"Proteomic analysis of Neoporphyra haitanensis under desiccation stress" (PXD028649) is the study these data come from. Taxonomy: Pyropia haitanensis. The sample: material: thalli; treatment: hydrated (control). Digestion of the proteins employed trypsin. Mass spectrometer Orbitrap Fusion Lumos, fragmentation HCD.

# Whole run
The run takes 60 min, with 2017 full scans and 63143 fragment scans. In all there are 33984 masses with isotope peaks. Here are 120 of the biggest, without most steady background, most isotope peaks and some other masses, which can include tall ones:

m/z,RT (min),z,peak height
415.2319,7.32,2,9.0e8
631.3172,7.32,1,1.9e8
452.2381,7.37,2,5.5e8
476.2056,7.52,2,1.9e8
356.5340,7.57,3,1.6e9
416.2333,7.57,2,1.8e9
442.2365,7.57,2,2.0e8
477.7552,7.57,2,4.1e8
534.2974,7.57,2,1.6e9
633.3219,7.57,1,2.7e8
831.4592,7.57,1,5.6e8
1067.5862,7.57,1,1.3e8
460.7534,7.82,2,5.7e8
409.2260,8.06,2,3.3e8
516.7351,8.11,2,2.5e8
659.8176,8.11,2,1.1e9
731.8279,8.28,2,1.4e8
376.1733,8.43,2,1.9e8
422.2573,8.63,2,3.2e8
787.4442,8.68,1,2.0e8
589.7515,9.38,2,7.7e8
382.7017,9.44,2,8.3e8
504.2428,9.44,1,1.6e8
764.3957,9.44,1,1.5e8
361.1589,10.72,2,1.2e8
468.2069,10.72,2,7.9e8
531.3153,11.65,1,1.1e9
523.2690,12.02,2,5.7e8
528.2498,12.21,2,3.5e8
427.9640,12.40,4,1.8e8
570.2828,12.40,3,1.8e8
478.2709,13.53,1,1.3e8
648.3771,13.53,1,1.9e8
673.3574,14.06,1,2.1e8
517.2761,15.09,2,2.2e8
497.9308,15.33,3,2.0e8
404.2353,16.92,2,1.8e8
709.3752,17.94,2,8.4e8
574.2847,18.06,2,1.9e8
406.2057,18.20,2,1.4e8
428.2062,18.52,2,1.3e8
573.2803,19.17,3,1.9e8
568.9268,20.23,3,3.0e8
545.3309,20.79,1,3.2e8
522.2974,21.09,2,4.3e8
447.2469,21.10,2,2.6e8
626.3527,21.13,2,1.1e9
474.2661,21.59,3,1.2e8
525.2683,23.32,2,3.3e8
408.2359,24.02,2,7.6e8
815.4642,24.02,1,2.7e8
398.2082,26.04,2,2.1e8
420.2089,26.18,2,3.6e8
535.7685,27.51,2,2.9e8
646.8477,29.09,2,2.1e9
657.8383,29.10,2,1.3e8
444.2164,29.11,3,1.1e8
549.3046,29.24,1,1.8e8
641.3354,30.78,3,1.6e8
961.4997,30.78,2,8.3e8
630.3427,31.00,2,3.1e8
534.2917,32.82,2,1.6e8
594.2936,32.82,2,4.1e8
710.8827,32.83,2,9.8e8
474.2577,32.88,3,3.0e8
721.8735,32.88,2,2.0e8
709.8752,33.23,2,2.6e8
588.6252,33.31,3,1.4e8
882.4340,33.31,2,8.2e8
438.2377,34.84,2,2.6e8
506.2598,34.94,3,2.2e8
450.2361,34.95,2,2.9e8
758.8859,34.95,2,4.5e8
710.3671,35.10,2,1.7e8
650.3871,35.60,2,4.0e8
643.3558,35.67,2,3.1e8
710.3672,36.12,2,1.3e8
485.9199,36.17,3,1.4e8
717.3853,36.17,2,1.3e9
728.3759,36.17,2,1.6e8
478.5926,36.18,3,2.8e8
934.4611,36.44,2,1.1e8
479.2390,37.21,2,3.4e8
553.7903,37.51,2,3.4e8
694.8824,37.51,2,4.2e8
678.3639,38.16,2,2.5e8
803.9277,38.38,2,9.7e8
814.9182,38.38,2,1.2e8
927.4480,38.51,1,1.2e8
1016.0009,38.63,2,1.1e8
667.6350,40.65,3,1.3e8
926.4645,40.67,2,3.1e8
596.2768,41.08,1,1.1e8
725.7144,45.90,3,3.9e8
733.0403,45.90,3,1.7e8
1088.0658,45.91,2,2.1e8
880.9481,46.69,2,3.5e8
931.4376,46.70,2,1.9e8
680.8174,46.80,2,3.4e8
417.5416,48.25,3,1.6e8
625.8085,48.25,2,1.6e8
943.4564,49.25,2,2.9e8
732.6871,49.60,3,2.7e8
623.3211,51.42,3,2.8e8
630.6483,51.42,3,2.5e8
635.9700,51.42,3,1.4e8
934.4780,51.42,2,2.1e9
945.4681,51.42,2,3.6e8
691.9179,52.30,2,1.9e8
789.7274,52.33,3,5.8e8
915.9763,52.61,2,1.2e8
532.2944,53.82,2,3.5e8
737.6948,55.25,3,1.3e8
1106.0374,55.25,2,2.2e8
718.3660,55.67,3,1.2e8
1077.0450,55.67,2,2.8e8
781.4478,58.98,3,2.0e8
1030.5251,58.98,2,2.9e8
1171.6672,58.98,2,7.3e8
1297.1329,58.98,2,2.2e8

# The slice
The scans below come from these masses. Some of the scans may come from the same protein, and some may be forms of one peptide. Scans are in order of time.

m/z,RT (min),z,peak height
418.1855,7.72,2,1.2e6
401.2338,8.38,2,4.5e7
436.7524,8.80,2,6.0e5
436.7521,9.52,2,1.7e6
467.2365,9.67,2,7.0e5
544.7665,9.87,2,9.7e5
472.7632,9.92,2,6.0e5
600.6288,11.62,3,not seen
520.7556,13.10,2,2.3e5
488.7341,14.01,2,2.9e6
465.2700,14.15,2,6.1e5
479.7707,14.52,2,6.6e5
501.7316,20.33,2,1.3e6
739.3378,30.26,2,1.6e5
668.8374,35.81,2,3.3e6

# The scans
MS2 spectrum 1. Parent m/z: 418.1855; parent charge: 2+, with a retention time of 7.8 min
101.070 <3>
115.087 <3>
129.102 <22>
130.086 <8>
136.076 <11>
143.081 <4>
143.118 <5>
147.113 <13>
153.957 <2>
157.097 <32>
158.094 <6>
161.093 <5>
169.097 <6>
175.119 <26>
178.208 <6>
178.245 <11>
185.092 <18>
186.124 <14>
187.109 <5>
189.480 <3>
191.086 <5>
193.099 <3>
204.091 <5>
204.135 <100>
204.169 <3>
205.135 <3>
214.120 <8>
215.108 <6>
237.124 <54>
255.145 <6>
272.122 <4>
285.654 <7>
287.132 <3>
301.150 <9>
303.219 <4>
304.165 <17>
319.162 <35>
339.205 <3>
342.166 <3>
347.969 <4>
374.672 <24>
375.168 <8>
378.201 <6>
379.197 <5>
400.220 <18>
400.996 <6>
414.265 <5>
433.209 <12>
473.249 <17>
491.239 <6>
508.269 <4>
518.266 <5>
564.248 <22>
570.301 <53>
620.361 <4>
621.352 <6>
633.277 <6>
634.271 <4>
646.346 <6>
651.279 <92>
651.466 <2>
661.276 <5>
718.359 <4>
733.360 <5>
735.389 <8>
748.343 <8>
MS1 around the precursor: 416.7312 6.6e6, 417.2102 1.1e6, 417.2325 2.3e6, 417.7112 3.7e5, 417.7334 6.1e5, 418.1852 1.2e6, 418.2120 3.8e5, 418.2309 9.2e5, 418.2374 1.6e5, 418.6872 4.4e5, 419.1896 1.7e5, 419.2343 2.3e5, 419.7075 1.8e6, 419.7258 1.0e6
Peaks accounted for: y1 (175.119), y2 (304.165), y3 (433.209), y4 (564.248), y5 (651.279), y6 (748.343), y6^2 (374.672), b2 (185.092), b3 (272.122), y1-NH3 (158.094), y2-NH3 (287.132), y5-H2O (633.277), a2 (157.097)
Sequence: SPSMEER - 0.99
From: Uncharacterized protein (I4F81_000537, A0ACC3BJZ8, Pyropia yezoensis)

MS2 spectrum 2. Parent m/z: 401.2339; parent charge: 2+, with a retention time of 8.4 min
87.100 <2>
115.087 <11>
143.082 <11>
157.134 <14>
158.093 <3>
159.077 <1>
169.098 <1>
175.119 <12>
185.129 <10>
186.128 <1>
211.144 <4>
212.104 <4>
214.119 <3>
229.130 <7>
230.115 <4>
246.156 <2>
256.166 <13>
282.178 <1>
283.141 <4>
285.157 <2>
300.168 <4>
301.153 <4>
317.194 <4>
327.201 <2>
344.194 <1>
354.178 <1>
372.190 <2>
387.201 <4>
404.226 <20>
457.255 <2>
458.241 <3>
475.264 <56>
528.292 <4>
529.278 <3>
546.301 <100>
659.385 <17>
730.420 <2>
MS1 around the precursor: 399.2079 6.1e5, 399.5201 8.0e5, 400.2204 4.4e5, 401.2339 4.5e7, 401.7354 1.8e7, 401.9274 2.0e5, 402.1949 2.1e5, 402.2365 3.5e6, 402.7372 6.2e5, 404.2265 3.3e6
Peaks accounted for: y1 (175.119), y2 (246.156), y3 (317.194), y4 (404.226), y5 (475.264), y6 (546.301), y7 (659.385), y8 (730.420), b2 (143.082), b3 (256.166), b4 (327.201), y1-NH3 (158.093), y2-NH3 (229.130), y3-NH3 (300.168), y4-NH3 (387.201), y5-H2O (457.255), y5-NH3 (458.241), y6-H2O (528.292), y6-NH3 (529.278), a2 (115.087), int AL-CO (157.134), int AS (159.077), int AL (185.129), int AAS-H2O (212.104), int AAS (230.115), int AASA (301.153)
Sequence: AALAASAAR - 0.99
From: Uncharacterized protein (I4F81_000537, A0ACC3BJZ8, Pyropia yezoensis)

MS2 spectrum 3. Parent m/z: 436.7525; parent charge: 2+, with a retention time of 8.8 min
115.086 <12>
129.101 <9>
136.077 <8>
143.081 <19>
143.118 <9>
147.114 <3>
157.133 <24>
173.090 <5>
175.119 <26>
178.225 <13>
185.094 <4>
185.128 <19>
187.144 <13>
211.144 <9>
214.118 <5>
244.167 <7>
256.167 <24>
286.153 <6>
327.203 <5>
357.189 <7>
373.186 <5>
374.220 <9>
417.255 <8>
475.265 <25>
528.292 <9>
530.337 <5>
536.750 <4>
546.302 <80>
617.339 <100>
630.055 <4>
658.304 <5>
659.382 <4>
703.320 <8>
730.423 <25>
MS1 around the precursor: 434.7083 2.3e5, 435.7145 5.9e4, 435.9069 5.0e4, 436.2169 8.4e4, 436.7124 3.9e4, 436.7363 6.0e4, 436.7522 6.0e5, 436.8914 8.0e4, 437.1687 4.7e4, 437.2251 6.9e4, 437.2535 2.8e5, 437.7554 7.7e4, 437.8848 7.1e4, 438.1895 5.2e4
Peaks accounted for: y1 (175.119), y3 (374.220), y4 (475.265), y5 (546.302), y6 (617.339), y7 (730.423), b2 (143.081), b3 (256.167), b4 (327.203), y2-NH3 (286.153), y3-NH3 (357.189), y5-H2O (528.292), a2 (115.086), int AL-CO (157.133), int AL (185.128)
Sequence: AALAATAQR - 0.98
From: Uncharacterized protein (I4F81_000537, A0ACC3BJZ8, Pyropia yezoensis)

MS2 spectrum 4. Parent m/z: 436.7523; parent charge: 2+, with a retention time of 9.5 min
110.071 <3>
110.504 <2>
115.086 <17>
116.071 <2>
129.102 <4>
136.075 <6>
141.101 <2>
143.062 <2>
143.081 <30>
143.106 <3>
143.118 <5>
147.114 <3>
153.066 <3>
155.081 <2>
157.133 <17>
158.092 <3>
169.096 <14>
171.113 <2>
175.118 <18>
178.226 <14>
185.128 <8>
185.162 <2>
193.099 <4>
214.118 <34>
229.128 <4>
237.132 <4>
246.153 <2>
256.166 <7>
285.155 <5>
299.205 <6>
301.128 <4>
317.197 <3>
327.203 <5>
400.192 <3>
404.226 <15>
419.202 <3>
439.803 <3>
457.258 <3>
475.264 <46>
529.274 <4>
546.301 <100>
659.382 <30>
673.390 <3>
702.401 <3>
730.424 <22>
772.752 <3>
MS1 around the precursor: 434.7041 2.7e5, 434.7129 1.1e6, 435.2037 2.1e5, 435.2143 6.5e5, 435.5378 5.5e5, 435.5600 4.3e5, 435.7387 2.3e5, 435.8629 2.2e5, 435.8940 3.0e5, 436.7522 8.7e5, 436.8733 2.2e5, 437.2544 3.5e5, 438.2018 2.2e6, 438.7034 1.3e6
Against scan 2, this peptide measures about 71.04 Da heavier. Recurring here: that scan's y1, y2, y3, y4, y5, y6, y7 and y8. Moved by the same mass: that scan's b3 to 327.203 (b4 here).
Peaks accounted for: y1 (175.118), y2 (246.153), y3 (317.197), y4 (404.226), y5 (475.264), y6 (546.301), y7 (659.382), y8 (730.424), b2 (143.081), b3 (214.118), b4 (327.203), y1-NH3 (158.092), y2-NH3 (229.128), y5-H2O (457.258), y6-NH3 (529.274), a2 (115.086), int AL-CO (157.133), int AL (185.128), int AAL (256.166)
Sequence: AAALAASAAR - 0.99
From: a variant or close relative of Uncharacterized protein (I4F81_000537, A0ACC3BJZ8, Pyropia yezoensis)

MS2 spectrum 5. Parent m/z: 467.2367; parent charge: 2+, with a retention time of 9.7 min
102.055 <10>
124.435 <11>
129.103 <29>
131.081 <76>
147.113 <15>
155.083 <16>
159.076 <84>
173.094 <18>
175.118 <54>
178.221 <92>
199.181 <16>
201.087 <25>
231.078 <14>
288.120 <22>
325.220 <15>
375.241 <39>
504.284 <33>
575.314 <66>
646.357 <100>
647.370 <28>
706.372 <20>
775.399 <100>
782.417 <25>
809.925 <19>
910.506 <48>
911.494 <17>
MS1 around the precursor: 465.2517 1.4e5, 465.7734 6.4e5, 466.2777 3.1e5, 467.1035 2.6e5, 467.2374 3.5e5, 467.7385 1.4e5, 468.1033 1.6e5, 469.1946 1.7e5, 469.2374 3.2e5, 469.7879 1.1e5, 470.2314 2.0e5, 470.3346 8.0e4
Peaks accounted for: y1 (175.118), y3 (375.241), y4 (504.284), y5 (575.314), y6 (646.357), y7 (775.399), b2 (159.076), b3 (288.120), a2 (131.081), int AE-CO (173.094), int AE (201.087), imm. E (102.055)
Sequence: SAEAAESLR - 0.99
From: Uncharacterized protein (I4F81_000537, A0ACC3BJZ8, Pyropia yezoensis)

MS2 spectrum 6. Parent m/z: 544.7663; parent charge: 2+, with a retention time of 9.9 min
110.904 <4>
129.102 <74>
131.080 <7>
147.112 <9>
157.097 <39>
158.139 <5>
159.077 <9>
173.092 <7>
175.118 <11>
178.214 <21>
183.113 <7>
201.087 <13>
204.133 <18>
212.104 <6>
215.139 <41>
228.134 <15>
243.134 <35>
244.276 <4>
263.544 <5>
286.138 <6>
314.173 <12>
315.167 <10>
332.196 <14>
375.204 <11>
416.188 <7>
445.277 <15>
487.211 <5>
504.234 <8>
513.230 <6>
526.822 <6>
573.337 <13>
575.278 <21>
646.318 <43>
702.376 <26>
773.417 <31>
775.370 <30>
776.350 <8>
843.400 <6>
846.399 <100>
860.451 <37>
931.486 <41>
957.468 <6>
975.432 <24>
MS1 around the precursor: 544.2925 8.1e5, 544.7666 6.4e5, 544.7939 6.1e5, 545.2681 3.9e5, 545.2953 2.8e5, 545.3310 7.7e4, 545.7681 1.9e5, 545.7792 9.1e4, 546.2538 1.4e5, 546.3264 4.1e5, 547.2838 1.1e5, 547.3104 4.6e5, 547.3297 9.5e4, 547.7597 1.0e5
Peaks accounted for: y1 (175.118), y3 (375.204), y4 (504.234), y5 (575.278), y6 (646.318), y7 (775.370), y8 (846.399), y9 (975.432), b2 (243.134), b3 (314.173), y4-NH3 (487.211), a2 (215.139), int EA-CO (173.092), int EA (201.087)
Sequence: LEAEAAEAER - 0.99
From: Uncharacterized protein (I4F81_000537, A0ACC3BJZ8, Pyropia yezoensis)
Likely also present: GVASAEQIQGK, charge 2, m/z 544.29; its peaks: y1 (147.112), b2 (157.097), y2 (204.133), b3 (228.134), b4 (315.167), y3 (332.196), y4 (445.277), y5 (573.337), y6 (702.376), y7 (773.417), y8 (860.451), y9 (931.486)

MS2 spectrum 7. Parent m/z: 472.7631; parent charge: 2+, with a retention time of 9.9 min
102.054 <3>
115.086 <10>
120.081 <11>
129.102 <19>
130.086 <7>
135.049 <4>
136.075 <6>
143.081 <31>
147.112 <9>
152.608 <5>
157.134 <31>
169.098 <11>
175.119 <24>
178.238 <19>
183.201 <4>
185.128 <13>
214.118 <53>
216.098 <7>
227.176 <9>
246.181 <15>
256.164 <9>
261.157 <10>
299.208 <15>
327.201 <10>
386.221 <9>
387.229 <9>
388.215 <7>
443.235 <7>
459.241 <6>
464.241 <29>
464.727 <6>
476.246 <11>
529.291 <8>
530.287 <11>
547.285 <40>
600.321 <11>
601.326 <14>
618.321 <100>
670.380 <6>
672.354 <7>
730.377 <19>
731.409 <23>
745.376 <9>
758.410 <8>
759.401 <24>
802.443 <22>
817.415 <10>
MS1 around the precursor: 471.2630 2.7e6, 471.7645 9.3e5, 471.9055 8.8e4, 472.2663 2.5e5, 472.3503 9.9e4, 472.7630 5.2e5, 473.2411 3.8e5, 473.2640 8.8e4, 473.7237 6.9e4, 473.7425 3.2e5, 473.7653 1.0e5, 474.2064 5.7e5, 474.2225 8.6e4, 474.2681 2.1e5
Peaks accounted for: y1 (175.119), y4 (476.246), y5 (547.285), y6 (618.321), y7 (731.409), y8 (802.443), b2 (143.081), b3 (214.118), b4 (327.201), a2 (115.086), a4 (299.208), int AI-CO (157.134), int AI (185.128), int AAI (256.164), imm. E (102.054)
Sequence: AAAIAATAER - 0.99
From: Uncharacterized protein (I4F81_000537, A0ACC3BJZ8, Pyropia yezoensis)

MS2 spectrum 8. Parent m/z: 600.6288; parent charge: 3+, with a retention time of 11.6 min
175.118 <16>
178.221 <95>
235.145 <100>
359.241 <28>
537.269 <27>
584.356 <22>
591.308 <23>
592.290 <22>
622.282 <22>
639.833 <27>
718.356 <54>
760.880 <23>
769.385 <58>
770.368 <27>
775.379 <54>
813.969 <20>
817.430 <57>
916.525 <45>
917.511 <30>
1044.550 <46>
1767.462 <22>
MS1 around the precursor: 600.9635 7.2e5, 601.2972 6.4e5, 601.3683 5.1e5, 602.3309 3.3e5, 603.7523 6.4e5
Peaks accounted for: y1 (175.118), y7 (718.356), y8 (817.430), y10 (1044.550), y11^2 (591.308), y12^2 (639.833), y15^2 (769.385), a2 (235.145)
Sequence: YVGDSPHQVVSASNSPR - 0.90
From: Uncharacterized protein (I4F81_002549, A0ACC3BQ43, Pyropia yezoensis)

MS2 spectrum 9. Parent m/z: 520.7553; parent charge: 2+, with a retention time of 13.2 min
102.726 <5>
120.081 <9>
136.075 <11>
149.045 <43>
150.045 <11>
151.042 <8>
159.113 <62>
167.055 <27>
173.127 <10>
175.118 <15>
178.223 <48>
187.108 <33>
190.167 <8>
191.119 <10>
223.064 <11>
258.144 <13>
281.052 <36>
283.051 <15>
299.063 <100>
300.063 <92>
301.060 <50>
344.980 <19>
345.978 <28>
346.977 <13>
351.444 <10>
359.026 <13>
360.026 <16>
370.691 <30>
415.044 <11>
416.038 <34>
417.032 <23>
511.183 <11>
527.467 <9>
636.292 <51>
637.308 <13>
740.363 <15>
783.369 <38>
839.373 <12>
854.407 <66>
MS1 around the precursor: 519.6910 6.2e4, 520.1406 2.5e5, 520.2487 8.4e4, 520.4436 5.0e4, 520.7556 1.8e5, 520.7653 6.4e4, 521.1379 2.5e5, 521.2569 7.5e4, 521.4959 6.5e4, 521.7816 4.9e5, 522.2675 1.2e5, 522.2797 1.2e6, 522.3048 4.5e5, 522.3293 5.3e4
Peaks accounted for: y1 (175.118), y6 (636.292), y7 (783.369), y8 (854.407), b2 (187.108), b3 (258.144), a2 (159.113), imm. F (120.081)
Sequence: SVAFSSTADR - 0.75
From: Uncharacterized protein (I4F81_002549, A0ACC3BQ43, Pyropia yezoensis), if the peptide is right

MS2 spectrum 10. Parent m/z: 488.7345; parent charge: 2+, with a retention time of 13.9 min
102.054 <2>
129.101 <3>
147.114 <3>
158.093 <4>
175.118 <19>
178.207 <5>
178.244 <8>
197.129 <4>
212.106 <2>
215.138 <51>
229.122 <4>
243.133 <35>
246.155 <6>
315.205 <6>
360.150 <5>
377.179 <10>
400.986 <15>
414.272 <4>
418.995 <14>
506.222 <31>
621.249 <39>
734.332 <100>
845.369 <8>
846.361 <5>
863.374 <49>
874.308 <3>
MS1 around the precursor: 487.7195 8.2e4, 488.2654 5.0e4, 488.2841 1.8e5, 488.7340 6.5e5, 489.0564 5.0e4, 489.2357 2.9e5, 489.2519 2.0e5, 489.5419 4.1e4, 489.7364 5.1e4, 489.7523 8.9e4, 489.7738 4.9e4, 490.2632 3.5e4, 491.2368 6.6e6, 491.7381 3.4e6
Peaks accounted for: y1 (175.118), y3 (377.179), y4 (506.222), y5 (621.249), y6 (734.332), y7 (863.374), b2 (243.133), y1-NH3 (158.093), y3-NH3 (360.150), y7-H2O (845.369), a2 (215.138), imm. E (102.054)
Sequence: IELDESDR - 0.99
From: Uncharacterized protein (I4F81_007021, A0ACC3C2X0, Pyropia yezoensis)

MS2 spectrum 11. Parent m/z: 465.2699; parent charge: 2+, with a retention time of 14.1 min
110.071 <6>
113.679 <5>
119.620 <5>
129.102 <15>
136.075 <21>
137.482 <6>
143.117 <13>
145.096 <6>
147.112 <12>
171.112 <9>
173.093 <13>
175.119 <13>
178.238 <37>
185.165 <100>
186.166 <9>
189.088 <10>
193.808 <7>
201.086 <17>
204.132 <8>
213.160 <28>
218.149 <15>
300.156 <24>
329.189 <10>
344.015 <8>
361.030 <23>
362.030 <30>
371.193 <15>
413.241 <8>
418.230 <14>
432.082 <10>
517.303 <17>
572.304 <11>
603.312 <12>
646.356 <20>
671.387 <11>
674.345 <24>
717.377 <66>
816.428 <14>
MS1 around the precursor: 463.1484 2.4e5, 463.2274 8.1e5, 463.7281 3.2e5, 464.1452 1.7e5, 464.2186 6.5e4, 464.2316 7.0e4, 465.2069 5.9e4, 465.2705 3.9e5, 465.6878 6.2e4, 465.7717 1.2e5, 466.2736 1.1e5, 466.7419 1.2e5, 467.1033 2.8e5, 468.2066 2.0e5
Peaks accounted for: y1 (147.112), y2 (218.149), y4 (418.230), y5 (517.303), y7 (717.377), b2 (213.160), b4 (413.241), y1-H2O (129.102), a2 (185.165), int VAE (300.156), int AEVA (371.193), a2+i (186.166)
Sequence: LVAEVAEAK - 0.98
From: a variant or close relative of Uncharacterized protein (I4F81_000537, A0ACC3BJZ8, Pyropia yezoensis)

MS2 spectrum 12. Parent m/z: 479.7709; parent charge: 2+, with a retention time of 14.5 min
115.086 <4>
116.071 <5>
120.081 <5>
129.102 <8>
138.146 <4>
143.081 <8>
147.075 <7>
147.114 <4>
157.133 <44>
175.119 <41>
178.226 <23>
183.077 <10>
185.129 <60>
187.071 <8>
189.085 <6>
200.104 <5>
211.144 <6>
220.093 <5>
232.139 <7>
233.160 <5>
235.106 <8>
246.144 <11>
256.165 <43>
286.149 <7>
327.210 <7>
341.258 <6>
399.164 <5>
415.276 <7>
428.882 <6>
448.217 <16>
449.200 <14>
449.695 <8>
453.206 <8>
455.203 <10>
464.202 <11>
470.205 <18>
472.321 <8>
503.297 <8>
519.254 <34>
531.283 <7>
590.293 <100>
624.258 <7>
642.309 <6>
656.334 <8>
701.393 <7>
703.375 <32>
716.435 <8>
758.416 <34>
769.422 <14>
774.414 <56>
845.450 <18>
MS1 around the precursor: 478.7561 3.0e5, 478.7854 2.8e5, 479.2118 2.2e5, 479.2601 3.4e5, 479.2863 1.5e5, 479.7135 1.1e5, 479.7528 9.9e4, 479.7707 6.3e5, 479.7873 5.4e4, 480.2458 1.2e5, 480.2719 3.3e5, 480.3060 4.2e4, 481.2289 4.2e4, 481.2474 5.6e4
Peaks accounted for: y1 (175.119), y4 (448.217), y5 (519.254), y6 (590.293), y7 (703.375), y8 (774.414), y9 (845.450), b2 (185.129), b3 (256.165), a2 (157.133), int AA-CO (115.086), int AA (143.081), int AD (187.071)
Sequence: LAAIAASADR - 0.99
From: Uncharacterized protein (I4F81_000537, A0ACC3BJZ8, Pyropia yezoensis)

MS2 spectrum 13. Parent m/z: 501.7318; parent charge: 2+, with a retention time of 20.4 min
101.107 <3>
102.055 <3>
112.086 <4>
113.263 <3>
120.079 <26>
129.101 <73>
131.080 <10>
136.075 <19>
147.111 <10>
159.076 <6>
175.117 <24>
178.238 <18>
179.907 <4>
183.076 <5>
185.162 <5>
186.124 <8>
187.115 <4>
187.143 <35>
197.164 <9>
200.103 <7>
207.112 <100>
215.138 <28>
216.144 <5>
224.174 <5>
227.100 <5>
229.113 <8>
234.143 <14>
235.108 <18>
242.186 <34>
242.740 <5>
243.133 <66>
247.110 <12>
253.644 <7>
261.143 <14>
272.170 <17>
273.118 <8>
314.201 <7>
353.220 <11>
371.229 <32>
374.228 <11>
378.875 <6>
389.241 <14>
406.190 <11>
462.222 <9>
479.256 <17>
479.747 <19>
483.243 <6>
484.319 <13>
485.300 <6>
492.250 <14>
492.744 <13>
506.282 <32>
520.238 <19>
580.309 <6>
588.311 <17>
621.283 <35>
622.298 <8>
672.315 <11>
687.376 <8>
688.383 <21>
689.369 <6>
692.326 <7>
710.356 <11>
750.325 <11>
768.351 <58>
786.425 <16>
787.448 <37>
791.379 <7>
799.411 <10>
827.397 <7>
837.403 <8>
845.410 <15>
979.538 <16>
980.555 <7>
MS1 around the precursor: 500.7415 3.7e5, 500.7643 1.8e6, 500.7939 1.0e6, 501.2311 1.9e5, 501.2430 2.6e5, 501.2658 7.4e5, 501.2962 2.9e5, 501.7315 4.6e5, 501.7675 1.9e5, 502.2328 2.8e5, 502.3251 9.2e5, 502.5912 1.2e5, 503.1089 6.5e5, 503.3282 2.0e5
Peaks accounted for: y1 (147.111), y2 (234.143), y4 (406.190), y5 (520.238), y6 (621.283), y7 (768.351), b2 (235.108), y1-H2O (129.101), a2 (207.112), int TNG (273.118), imm. K (101.107), imm. F (120.079)
Sequence: SFFTNGDSK - 0.99
From: Uncharacterized protein (I4F81_007021, A0ACC3C2X0, Pyropia yezoensis)

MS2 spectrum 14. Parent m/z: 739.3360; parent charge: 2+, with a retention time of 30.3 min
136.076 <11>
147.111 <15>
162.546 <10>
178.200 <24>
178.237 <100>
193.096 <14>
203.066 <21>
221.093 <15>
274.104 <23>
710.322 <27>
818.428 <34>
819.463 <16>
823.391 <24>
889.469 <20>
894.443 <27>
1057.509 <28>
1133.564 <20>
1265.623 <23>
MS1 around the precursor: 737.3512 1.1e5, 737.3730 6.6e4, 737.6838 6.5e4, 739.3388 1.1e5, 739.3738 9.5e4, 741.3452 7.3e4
Peaks accounted for: y6 (710.322), y7 (823.391), y8 (894.443), y9 (1057.509), b2 (221.093), a2 (193.096), imm. Y (136.076)
Sequence: YGAEYAIADDAYR - 0.90
From: Uncharacterized protein (I4F81_003715, A0ACC3BTU7, Pyropia yezoensis)

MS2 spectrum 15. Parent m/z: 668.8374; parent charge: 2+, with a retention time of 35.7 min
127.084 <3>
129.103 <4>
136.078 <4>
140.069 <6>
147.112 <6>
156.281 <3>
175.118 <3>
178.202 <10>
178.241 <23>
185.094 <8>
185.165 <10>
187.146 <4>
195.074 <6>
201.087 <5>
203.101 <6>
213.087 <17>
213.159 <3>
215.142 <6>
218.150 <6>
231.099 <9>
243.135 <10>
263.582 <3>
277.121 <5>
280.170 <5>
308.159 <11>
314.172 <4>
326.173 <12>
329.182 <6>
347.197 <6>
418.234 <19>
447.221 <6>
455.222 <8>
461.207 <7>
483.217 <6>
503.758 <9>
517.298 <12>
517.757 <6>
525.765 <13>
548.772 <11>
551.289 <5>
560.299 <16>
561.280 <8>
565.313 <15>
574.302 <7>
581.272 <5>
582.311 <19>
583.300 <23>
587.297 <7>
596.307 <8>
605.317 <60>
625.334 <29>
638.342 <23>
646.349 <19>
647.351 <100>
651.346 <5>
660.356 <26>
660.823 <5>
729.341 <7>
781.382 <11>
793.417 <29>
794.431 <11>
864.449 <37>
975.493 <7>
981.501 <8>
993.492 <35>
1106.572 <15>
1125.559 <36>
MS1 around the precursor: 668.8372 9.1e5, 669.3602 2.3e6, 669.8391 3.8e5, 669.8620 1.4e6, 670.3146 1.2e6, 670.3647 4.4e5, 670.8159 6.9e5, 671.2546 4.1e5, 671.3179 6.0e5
Peaks accounted for: y1 (147.112), y2 (218.150), y3 (347.197), y4 (418.234), y5 (517.298), y6 (646.349), y7 (793.417), y8 (864.449), y9 (993.492), y10 (1106.572), b2 (231.099), y1-H2O (129.103), y3-H2O (329.182), y9-H2O (975.493), b2-H2O (213.087), b3-H2O (326.173), b4-H2O (455.222), a2 (203.101), int IEA (314.172)
Sequence: ETIEAFEVAEAK - 0.99
From: Uncharacterized protein (I4F81_006119, A0ACC3C015, Pyropia yezoensis)

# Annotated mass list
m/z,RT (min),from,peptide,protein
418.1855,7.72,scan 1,SPSMEER,Uncharacterized protein (A0ACC3BJZ8)
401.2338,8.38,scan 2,AALAASAAR,Uncharacterized protein (A0ACC3BJZ8)
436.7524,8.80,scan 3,AALAATAQR,Uncharacterized protein (A0ACC3BJZ8)
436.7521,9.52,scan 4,AAALAASAAR,a variant or close relative of Uncharacterized protein (A0ACC3BJZ8)
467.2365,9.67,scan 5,SAEAAESLR,Uncharacterized protein (A0ACC3BJZ8)
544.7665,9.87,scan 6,LEAEAAEAER,Uncharacterized protein (A0ACC3BJZ8)
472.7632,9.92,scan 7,AAAIAATAER,Uncharacterized protein (A0ACC3BJZ8)
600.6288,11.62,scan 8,YVGDSPHQVVSASNSPR,Uncharacterized protein (A0ACC3BQ43)
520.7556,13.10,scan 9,SVAFSSTADR (uncertain),"Uncharacterized protein (A0ACC3BQ43), if the peptide is right"
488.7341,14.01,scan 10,IELDESDR,Uncharacterized protein (A0ACC3C2X0)
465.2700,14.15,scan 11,LVAEVAEAK,a variant or close relative of Uncharacterized protein (A0ACC3BJZ8)
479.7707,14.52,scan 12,LAAIAASADR,Uncharacterized protein (A0ACC3BJZ8)
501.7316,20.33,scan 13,SFFTNGDSK,Uncharacterized protein (A0ACC3C2X0)
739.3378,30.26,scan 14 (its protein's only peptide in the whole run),YGAEYAIADDAYR,Uncharacterized protein (A0ACC3BTU7) (rests on one peptide)
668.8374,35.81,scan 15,ETIEAFEVAEAK,Uncharacterized protein (A0ACC3C015)

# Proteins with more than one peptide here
- Scans 1, 2, 3, 4, 5, 6, 7, 11 and 12: 9 peptides of Uncharacterized protein (I4F81_000537, A0ACC3BJZ8, Pyropia yezoensis) or of its close relatives.
- Scans 10 and 13: 2 peptides of Uncharacterized protein (I4F81_007021, A0ACC3C2X0, Pyropia yezoensis). These scans cover residues 64-80 of its 132 residues.